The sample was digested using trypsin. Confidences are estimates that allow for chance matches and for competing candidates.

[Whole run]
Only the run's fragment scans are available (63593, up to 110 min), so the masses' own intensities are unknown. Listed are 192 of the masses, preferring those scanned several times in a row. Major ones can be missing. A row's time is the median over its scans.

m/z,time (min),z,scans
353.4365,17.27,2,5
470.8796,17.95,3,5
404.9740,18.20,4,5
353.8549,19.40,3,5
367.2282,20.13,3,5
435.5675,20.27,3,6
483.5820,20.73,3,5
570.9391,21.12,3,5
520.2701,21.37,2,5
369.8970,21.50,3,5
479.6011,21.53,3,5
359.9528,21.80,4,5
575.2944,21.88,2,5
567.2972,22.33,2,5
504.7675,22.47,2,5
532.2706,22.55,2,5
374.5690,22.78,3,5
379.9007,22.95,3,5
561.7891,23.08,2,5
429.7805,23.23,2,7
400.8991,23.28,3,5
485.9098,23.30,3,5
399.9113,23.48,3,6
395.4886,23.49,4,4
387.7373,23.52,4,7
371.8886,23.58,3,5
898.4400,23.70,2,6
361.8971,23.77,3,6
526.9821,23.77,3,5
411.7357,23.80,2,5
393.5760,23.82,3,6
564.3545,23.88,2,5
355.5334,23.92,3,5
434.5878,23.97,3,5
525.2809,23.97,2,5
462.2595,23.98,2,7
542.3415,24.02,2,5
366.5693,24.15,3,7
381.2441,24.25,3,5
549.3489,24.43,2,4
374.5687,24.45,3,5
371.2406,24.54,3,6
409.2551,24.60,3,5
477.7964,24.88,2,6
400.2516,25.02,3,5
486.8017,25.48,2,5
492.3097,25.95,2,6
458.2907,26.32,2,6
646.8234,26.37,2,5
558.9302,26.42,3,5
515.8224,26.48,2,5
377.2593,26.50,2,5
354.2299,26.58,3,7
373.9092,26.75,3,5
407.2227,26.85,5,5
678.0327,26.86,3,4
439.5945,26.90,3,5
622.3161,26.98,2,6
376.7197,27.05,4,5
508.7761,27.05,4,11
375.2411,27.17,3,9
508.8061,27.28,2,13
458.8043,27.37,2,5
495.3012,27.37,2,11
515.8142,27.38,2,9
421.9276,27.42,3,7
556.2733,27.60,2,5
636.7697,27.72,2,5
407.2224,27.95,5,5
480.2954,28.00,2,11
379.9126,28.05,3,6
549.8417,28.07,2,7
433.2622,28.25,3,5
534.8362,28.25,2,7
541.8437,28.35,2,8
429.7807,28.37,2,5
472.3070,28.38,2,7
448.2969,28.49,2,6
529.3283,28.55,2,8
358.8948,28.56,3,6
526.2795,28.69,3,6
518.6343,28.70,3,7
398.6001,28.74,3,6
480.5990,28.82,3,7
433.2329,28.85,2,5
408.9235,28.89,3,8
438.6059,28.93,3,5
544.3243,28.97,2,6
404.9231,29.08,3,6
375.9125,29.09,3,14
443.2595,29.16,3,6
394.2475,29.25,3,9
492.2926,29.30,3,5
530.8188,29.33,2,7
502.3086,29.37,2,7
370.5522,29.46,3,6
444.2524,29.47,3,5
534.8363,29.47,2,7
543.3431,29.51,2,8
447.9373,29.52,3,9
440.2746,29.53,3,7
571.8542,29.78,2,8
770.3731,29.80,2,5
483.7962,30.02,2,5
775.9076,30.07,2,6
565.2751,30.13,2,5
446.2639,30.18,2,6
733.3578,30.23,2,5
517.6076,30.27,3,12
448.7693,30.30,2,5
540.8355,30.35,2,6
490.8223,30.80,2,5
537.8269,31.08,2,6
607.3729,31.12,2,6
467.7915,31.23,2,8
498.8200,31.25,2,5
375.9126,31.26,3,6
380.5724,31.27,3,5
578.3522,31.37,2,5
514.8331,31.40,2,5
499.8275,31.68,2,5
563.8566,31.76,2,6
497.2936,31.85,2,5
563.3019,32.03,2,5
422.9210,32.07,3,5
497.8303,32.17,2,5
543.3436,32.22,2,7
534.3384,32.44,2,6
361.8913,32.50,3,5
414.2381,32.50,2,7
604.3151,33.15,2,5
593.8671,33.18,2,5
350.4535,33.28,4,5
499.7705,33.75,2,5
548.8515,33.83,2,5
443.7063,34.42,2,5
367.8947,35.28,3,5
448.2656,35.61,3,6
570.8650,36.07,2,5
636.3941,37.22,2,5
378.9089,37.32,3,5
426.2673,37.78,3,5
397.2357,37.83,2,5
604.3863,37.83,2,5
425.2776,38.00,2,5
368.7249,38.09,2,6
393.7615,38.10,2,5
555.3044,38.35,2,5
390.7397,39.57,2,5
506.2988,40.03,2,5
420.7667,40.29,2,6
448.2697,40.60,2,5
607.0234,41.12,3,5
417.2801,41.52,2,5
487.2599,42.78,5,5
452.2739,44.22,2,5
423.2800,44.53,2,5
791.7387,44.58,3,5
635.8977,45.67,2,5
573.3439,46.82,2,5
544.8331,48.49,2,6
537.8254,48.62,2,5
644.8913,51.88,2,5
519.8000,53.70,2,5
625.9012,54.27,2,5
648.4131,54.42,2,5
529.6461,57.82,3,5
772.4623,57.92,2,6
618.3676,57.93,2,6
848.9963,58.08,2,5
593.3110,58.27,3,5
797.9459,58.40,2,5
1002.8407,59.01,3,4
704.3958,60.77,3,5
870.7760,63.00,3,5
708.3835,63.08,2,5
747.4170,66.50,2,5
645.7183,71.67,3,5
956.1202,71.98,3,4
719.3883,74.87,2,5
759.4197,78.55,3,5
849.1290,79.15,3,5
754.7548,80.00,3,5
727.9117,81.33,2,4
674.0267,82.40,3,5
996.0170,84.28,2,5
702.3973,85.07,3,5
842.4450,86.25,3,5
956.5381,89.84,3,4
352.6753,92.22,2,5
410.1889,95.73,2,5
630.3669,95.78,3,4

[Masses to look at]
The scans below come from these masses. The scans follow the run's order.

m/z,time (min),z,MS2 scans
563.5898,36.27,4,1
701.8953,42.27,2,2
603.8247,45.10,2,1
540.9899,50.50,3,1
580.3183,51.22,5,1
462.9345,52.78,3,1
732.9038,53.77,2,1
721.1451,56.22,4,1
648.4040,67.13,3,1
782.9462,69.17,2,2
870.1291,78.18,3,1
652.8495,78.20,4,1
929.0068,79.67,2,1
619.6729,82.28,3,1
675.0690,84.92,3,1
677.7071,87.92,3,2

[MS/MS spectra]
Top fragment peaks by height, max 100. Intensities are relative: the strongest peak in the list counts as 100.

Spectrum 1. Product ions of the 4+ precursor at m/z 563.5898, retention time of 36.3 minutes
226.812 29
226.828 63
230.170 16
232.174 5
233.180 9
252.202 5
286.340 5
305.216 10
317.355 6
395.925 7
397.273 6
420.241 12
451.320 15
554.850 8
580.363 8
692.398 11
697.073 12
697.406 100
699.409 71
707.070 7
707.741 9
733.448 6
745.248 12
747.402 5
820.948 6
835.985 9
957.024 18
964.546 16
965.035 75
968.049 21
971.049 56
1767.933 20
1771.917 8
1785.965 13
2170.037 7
Candidate: no peptide assigned

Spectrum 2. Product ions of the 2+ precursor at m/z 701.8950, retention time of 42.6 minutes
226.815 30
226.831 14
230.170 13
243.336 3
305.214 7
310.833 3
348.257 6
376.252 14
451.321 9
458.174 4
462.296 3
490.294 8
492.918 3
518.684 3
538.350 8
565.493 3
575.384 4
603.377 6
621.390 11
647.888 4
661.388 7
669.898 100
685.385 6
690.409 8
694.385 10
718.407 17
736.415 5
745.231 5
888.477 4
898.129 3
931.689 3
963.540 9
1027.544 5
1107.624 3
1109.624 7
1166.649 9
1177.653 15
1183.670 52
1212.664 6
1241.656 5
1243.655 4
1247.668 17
Candidate: (tmtpro)-ANLDM(ox)SK(tmtpro) (0.99)
Interpreted peaks: 451.32 y(1), 538.35 y(2), 685.39 y(3), 1027.54 y(6), 376.25 b(1), 490.29 b(2), 603.38 b(3), 718.41 b(4), 621.39 y(3)-CH4SO, 736.42 y(4)-CH4SO, 963.54 y(6)-CH4SO, 888.48 b(6)-CH4SO, 348.26 a(1), 462.30 a(2), 575.38 a(3), 690.41 a(4), 669.90 prec-CH4SO 2+, 305.21 tag ion

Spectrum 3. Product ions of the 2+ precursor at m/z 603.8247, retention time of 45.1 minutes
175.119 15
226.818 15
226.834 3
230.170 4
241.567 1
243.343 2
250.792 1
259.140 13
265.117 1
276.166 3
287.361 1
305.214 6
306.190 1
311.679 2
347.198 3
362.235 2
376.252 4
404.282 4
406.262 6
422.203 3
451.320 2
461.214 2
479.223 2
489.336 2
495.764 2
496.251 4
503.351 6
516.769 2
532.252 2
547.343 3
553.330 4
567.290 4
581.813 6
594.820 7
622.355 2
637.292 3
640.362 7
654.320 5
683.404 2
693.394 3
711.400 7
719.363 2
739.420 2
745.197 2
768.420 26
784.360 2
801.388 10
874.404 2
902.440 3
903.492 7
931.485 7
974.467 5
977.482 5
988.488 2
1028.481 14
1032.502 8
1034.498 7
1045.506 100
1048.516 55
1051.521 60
Candidate: (tmtpro)-TFSAGYTR (0.99)
Interpreted peaks: 175.12 y(1), 276.17 y(2), 496.25 y(4), 567.29 y(5), 654.32 y(6), 801.39 y(7), 406.26 b(1), 553.33 b(2), 640.36 b(3), 711.40 b(4), 768.42 b(5), 931.49 b(6), 259.14 y(2)-NH3, 422.20 y(3)-NH3, 479.22 y(4)-NH3, 637.29 y(6)-NH3, 784.36 y(7)-NH3, 622.36 b(3)-H2O, 693.39 b(4)-H2O, 683.40 a(4), 903.49 a(6), 594.82 prec-H2O 2+, 305.21 tag ion

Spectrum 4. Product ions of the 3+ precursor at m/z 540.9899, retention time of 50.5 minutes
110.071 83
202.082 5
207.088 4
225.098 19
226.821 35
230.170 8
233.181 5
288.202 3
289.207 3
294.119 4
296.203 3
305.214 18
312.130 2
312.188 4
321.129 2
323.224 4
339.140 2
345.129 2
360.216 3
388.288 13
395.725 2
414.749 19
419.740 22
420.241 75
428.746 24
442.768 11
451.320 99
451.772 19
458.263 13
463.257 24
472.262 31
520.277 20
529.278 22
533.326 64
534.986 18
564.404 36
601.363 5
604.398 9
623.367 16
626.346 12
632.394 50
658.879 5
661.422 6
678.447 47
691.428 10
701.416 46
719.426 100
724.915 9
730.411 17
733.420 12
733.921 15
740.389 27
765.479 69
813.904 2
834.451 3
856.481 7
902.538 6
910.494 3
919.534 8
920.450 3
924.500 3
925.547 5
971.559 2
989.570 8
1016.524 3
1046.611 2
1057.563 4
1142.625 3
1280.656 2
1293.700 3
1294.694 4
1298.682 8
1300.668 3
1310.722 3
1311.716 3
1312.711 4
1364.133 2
Candidate: (tmtpro)-N(deam)LVSHSNIK(tmtpro) (0.99)
Interpreted peaks: 451.32 y(1), 564.40 y(2), 678.45 y(3), 765.48 y(4), 902.54 y(5), 451.77 y(5) 2+, 989.57 y(6), 601.36 y(8) 2+, 420.24 b(1), 533.33 b(2), 632.39 b(3), 719.43 b(4), 856.48 b(5), 428.75 b(5) 2+, 472.26 b(6) 2+, 1057.56 b(7), 529.28 b(7) 2+, 661.42 y(3)-NH3, 442.77 y(5)-H2O 2+, 971.56 y(6)-H2O, 701.42 b(4)-H2O, 419.74 b(5)-H2O 2+, 463.26 b(6)-H2O 2+, 520.28 b(7)-H2O 2+, 604.40 a(3), 691.43 a(4), 534.99 prec-H2O 3+, 202.08 SN internal, 207.09 SH-H2O internal, 225.10 SH internal, 294.12 SHS-H2O internal, 312.13 SHS internal, 321.13 HSN-H2O internal, 339.14 HSN internal, 110.07 immonium H, 305.21 tag ion

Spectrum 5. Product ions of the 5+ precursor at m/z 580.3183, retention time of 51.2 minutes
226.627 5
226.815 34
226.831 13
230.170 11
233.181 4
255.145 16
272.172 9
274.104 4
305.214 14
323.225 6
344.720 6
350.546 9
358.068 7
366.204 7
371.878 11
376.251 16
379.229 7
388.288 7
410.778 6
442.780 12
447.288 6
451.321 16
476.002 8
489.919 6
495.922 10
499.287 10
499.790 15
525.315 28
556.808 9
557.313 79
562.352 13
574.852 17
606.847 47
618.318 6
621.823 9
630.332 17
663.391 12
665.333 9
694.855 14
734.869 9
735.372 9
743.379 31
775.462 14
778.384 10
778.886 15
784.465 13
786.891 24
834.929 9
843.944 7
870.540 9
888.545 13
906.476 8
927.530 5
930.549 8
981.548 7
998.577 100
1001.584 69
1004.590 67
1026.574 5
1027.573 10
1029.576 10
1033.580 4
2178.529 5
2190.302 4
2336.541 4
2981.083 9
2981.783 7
Candidate: (tmtpro)-M(ox)K(tmtpro)NDVISPEFDENGRPLRR (0.99)
Interpreted peaks: 499.29 y(8) 2+, 630.33 y(10) 2+, 694.86 y(11) 2+, 743.38 y(12) 2+, 495.92 y(12) 3+, 786.89 y(13) 2+, 442.78 b(2) 2+, 557.31 b(4) 2+, 606.85 b(5) 2+, 663.39 b(6) 2+, 621.82 y(10)-NH3 2+, 734.87 y(12)-NH3 2+, 778.38 y(13)-NH3 2+, 834.93 y(14)-NH3 2+, 305.21 tag ion, 735.37 y(12)-NH3 2+ iso1, 778.89 y(13)-NH3 2+ iso1

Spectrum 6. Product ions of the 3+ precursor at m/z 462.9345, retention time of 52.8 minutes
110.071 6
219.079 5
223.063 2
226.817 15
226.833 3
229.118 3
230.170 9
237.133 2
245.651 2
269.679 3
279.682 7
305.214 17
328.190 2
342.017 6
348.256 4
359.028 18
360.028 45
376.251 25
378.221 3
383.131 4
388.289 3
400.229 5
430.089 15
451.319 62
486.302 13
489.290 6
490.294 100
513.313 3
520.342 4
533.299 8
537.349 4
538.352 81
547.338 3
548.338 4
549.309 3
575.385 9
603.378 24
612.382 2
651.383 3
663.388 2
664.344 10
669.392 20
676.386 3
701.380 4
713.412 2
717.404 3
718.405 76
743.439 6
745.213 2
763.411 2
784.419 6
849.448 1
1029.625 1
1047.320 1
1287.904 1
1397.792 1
Relative to scan 2, this peptide measures about 15.99 Da lighter. Shared peaks include that scan's b(1), b(2), b(3), b(4), y(1) and y(2). Shifted by that mass: scan 2's y(3) to 669.39.
Candidate: (tmtpro)-ANLDMSK(tmtpro) (0.99)
Interpreted peaks: 451.32 y(1), 538.35 y(2), 269.68 y(2) 2+, 669.39 y(3), 784.42 y(4), 376.25 b(1), 490.29 b(2), 603.38 b(3), 718.41 b(4), 849.45 b(5), 520.34 y(2)-H2O, 651.38 y(3)-H2O, 701.38 b(4)-NH3, 348.26 a(1), 575.39 a(3), 219.08 MS internal, 229.12 LD internal, 305.21 tag ion

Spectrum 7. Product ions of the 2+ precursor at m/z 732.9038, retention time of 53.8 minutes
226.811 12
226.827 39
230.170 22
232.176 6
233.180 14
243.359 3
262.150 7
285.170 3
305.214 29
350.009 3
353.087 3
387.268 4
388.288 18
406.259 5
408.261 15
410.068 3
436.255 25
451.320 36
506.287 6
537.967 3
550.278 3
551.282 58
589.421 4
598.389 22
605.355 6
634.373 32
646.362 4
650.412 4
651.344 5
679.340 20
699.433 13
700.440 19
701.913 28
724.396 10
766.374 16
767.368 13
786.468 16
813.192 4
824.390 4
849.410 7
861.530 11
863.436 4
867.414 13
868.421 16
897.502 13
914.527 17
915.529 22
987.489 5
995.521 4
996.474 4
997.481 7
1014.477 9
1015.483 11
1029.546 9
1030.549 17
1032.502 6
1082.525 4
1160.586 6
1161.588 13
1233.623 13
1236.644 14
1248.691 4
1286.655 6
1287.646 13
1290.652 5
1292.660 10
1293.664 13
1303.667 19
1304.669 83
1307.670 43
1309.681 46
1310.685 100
Candidate: (tmtpro)-MDQSTFK(tmtpro) (0.99)
Interpreted peaks: 451.32 y(1), 598.39 y(2), 699.43 y(3), 786.47 y(4), 914.53 y(5), 1029.55 y(6), 436.26 b(1), 551.28 b(2), 679.34 b(3), 766.37 b(4), 867.41 b(5), 897.50 y(5)-NH3, 849.41 b(5)-H2O, 996.47 b(6)-H2O, 408.26 a(1), 651.34 a(3), 724.40 prec-NH3 2+, 305.21 tag ion

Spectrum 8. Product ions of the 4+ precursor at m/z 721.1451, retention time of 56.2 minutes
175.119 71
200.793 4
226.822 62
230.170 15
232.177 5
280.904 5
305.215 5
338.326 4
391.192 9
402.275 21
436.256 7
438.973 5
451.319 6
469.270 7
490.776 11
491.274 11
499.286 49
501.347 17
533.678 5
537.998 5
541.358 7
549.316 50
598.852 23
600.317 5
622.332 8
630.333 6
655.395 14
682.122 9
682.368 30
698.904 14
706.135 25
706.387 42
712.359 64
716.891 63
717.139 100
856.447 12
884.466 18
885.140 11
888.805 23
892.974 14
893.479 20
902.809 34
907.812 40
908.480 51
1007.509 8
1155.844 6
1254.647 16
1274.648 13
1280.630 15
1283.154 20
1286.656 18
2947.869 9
Against scan 5, the neutral mass is about 16.00 Da lighter. Recurring here: scan 5's y(8) 2+ and y(10) 2+. Moved by the same mass, divided by the ion's charge: scan 5's b(4) 2+ to 549.32, b(5) 2+ to 598.85, b(6) 2+ to 655.40.
Candidate: (tmtpro)-MK(tmtpro)NDVISPEFDENGRPLRR (0.99)
Interpreted peaks: 175.12 y(1), 541.36 y(4), 499.29 y(8) 2+, 630.33 y(10) 2+, 892.97 y(15) 2+, 436.26 b(1), 549.32 b(4) 2+, 598.85 b(5) 2+, 655.40 b(6) 2+, 698.90 b(7) 2+, 490.78 y(8)-NH3 2+, 884.47 y(15)-NH3 2+, 716.89 prec-NH3 4+, 305.22 tag ion, 491.27 y(8)-NH3 2+ iso1, 717.14 prec-NH3 4+ iso1, 893.48 y(15) 2+ iso1

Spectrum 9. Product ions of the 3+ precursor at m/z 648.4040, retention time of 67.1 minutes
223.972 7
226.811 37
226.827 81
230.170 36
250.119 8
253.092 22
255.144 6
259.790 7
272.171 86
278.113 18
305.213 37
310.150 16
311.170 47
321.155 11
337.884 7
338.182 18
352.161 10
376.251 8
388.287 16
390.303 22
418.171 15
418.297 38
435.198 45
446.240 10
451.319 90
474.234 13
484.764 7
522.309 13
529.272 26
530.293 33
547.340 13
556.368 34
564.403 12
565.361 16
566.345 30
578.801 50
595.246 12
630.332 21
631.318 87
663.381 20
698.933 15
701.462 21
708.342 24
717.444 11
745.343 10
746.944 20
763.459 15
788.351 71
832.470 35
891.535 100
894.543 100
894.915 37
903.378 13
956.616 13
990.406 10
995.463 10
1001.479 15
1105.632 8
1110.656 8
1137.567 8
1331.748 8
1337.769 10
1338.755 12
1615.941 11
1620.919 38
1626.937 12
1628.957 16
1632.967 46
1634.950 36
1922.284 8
Candidate: (tmtpro)-IEGLDK(tmtpro)IDK(tmtpro) (0.99)
Interpreted peaks: 451.32 y(1), 566.35 y(2), 556.37 y(4) 2+, 698.93 y(7) 2+, 763.46 y(8) 2+, 418.30 b(1), 547.34 b(2), 717.44 b(4), 832.47 b(5), 746.94 b(8) 2+, 390.30 a(1), 305.21 tag ion

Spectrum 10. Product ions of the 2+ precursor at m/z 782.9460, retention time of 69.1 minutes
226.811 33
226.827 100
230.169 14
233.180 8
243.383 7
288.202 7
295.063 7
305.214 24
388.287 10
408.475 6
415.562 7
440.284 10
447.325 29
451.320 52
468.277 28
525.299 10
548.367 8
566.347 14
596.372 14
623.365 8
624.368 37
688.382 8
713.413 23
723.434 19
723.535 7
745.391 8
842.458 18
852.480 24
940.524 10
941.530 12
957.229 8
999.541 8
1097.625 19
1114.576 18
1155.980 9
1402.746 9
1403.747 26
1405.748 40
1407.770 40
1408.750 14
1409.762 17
Candidate: (tmtpro)-YGVVEFDK(tmtpro) (0.99)
Interpreted peaks: 451.32 y(1), 566.35 y(2), 713.41 y(3), 842.46 y(4), 941.53 y(5), 1097.63 y(7), 468.28 b(1), 525.30 b(2), 624.37 b(3), 723.43 b(4), 852.48 b(5), 999.54 b(6), 1114.58 b(7), 440.28 a(1), 596.37 a(3), 305.21 tag ion

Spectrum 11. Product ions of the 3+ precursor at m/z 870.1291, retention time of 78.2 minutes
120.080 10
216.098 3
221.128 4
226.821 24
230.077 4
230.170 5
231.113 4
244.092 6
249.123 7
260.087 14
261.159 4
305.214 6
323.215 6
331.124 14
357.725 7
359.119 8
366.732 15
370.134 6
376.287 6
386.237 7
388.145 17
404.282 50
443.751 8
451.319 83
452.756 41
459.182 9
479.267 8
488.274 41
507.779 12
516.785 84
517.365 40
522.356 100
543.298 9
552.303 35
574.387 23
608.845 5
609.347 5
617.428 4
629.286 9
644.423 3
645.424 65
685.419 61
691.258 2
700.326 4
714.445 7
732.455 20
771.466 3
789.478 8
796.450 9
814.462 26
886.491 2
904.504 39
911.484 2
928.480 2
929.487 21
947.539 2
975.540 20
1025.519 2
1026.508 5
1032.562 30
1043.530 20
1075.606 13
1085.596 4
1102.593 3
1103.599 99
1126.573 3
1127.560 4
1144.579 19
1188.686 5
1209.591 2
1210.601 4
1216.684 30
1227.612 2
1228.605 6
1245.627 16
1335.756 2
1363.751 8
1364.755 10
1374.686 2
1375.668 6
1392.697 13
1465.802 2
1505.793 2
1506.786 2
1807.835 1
Candidate: (tmtpro)-VLGASGDAGAIFTTNDEYAK(tmtpro) (0.99)
Interpreted peaks: 451.32 y(1), 522.36 y(2), 685.42 y(3), 814.46 y(4), 929.49 y(5), 1043.53 y(6), 1144.58 y(7), 1245.63 y(8), 1392.70 y(9), 404.28 b(1), 517.37 b(2), 574.39 b(3), 645.42 b(4), 732.46 b(5), 789.48 b(6), 904.50 b(7), 975.54 b(8), 1032.56 b(9), 1103.60 b(10), 1216.68 b(11), 1363.75 b(12), 796.45 y(4)-H2O, 911.48 y(5)-H2O, 1025.52 y(6)-H2O, 1026.51 y(6)-NH3, 1126.57 y(7)-H2O, 1127.56 y(7)-NH3, 1227.61 y(8)-H2O, 1228.61 y(8)-NH3, 1374.69 y(9)-H2O, 1375.67 y(9)-NH3, 714.45 b(5)-H2O, 771.47 b(6)-H2O, 886.49 b(7)-H2O, 1085.60 b(10)-H2O, 376.29 a(1), 617.43 a(4), 1075.61 a(10), 1188.69 a(11), 1335.76 a(12), 216.10 TN internal, 221.13 FT-CO internal, 230.08 ND internal, 231.11 FT-H2O internal, 244.09 GDA internal, 249.12 FT internal, 260.09 SGD internal, 261.16 IF internal, 331.12 TND internal, 359.12 NDE internal, 120.08 immonium F, 305.21 tag ion, 1364.76 b(12) iso1

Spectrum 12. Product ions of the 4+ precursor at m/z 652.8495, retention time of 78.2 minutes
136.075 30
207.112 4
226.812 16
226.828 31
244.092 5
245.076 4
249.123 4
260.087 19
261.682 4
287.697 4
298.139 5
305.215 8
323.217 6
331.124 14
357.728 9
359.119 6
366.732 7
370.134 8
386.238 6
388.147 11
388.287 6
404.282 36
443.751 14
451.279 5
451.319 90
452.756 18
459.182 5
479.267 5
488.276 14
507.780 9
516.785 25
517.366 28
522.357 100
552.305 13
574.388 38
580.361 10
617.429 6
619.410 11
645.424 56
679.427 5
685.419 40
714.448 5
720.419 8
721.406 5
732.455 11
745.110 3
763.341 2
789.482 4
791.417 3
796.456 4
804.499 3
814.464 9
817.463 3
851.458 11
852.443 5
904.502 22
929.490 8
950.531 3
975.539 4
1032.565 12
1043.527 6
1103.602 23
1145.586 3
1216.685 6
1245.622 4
Same neutral mass as scan 11, in a different charge state and at about the same time. Shared peaks include scan 11's b(11), y(1), y(2), y(3), y(4), y(5), y(6) and y(8).
Candidate: (tmtpro)-VLGASGDAGAIFTTNDEYAK(tmtpro) (0.99)
Interpreted peaks: 451.32 y(1), 522.36 y(2), 261.68 y(2) 2+, 685.42 y(3), 814.46 y(4), 929.49 y(5), 1043.53 y(6), 1245.62 y(8), 404.28 b(1), 517.37 b(2), 574.39 b(3), 645.42 b(4), 732.46 b(5), 789.48 b(6), 904.50 b(7), 975.54 b(8), 1032.57 b(9), 1103.60 b(10), 1216.69 b(11), 796.46 y(4)-H2O, 714.45 b(5)-H2O, 617.43 a(4), 244.09 GDA internal, 245.08 DE internal, 249.12 FT internal, 260.09 SGD internal, 331.12 TND internal, 359.12 NDE internal, 136.08 immonium Y, 305.22 tag ion

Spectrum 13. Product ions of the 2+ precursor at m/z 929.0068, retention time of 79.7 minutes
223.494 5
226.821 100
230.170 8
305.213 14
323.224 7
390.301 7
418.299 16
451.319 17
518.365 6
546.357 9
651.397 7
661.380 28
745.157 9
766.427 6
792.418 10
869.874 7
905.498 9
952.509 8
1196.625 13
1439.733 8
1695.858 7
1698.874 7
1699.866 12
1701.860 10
Candidate: (tmtpro)-IGAN(deam)MIWDAEK(tmtpro) (0.99)
Interpreted peaks: 451.32 y(1), 651.40 y(3), 766.43 y(4), 952.51 y(5), 1196.63 y(7), 1439.73 y(10), 418.30 b(1), 546.36 b(3), 661.38 b(4), 792.42 b(5), 905.50 b(6), 390.30 a(1), 518.37 a(3), 305.21 tag ion

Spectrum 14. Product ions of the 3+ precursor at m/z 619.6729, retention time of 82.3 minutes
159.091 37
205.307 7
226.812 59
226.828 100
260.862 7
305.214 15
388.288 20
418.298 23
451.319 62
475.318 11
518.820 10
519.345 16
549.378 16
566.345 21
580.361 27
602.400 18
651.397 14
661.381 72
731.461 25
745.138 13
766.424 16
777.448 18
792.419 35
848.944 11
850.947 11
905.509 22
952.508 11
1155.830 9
The same neutral mass as scan 13, at another charge, but 3 min later. The peaks in common include that scan's b(1), b(4), b(5), b(6), y(1), y(3), y(4) and y(5).
Candidate: (tmtpro)-IGAN(deam)MIWDAEK(tmtpro) (0.98)
Interpreted peaks: 451.32 y(1), 580.36 y(2), 651.40 y(3), 766.42 y(4), 952.51 y(5), 418.30 b(1), 475.32 b(2), 661.38 b(4), 792.42 b(5), 905.51 b(6), 159.09 immonium W, 305.21 tag ion

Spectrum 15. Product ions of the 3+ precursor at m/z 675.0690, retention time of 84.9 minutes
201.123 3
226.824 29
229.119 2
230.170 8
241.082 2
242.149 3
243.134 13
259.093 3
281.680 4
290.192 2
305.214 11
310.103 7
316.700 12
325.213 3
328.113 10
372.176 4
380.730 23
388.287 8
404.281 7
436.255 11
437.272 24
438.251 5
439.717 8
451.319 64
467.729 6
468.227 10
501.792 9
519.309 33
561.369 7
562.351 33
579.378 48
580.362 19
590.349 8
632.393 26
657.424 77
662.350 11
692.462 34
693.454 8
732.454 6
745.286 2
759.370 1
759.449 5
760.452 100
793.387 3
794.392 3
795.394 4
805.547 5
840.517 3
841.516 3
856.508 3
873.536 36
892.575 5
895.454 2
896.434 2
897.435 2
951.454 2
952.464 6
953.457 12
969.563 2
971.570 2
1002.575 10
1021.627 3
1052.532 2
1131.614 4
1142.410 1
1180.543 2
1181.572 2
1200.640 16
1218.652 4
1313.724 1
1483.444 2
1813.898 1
Candidate: (tmtpro)-VDLQLEESLLQK(tmtpro) (0.99)
Interpreted peaks: 451.32 y(1), 579.38 y(2), 290.19 y(2) 2+, 692.46 y(3), 805.55 y(4), 892.58 y(5), 1021.63 y(6), 404.28 b(1), 519.31 b(2), 632.39 b(3), 760.45 b(4), 873.54 b(5), 1002.58 b(6), 1131.61 b(7), 1218.65 b(8), 561.37 y(2)-H2O, 562.35 y(2)-NH3, 281.68 y(2)-NH3 2+, 856.51 b(5)-NH3, 1200.64 b(8)-H2O, 1313.72 b(9)-H2O, 732.45 a(4), 201.12 SL internal, 229.12 DL internal, 241.08 EE-H2O internal, 242.15 LQ internal, 243.13 LE internal, 259.09 EE internal, 372.18 LEE internal, 305.21 tag ion
Further peaks fit a co-eluting peptide: (tmtpro)-MPEMTGVEFLEK(tmtpro) [z=3] - 580.36 y(2), 662.35 b(3), 793.39 b(4), 840.52 y(4), 951.45 b(6)

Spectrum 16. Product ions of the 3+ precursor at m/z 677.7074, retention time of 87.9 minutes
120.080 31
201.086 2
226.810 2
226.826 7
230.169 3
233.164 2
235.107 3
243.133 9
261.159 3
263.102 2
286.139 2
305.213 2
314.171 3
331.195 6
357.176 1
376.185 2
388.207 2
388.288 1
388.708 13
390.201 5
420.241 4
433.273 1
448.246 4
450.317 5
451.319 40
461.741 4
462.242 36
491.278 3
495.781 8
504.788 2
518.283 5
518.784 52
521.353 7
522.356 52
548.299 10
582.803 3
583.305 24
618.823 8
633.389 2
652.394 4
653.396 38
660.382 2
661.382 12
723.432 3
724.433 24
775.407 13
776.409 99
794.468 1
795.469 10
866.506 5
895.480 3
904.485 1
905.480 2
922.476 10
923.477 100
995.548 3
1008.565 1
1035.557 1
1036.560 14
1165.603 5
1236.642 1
Candidate: (tmtpro)-DAGLDFIEAAAMAK(tmtpro) (0.99)
Interpreted peaks: 451.32 y(1), 522.36 y(2), 653.40 y(3), 724.43 y(4), 795.47 y(5), 866.51 y(6), 995.55 y(7), 420.24 b(1), 491.28 b(2), 548.30 b(3), 661.38 b(4), 776.41 b(5), 923.48 b(6), 1036.56 b(7), 1165.60 b(8), 1236.64 b(9), 633.39 a(4), 895.48 a(6), 1008.57 a(7), 201.09 EA internal, 233.16 FI-CO internal, 235.11 DF-CO internal, 243.13 IE internal, 261.16 FI internal, 263.10 DF internal, 286.14 GLD internal, 314.17 IEA internal, 357.18 AGLD internal, 376.19 LDF internal, 390.20 FIE internal, 120.08 immonium F, 305.21 tag ion

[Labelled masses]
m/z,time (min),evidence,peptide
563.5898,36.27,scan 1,no label
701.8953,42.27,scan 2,(tmtpro)-ANLDM(ox)SK(tmtpro)
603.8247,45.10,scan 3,(tmtpro)-TFSAGYTR
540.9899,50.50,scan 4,(tmtpro)-N(deam)LVSHSNIK(tmtpro)
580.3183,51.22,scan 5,(tmtpro)-M(ox)K(tmtpro)NDVISPEFDENGRPLRR
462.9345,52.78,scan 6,(tmtpro)-ANLDMSK(tmtpro)
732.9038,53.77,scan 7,(tmtpro)-MDQSTFK(tmtpro)
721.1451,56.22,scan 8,(tmtpro)-MK(tmtpro)NDVISPEFDENGRPLRR
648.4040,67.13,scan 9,(tmtpro)-IEGLDK(tmtpro)IDK(tmtpro)
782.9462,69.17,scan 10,(tmtpro)-YGVVEFDK(tmtpro)
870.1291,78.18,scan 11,(tmtpro)-VLGASGDAGAIFTTNDEYAK(tmtpro)
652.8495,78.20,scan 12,(tmtpro)-VLGASGDAGAIFTTNDEYAK(tmtpro)
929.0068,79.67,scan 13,(tmtpro)-IGAN(deam)MIWDAEK(tmtpro)
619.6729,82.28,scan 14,(tmtpro)-IGAN(deam)MIWDAEK(tmtpro)
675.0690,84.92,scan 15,(tmtpro)-VDLQLEESLLQK(tmtpro)
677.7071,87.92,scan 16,(tmtpro)-DAGLDFIEAAAMAK(tmtpro)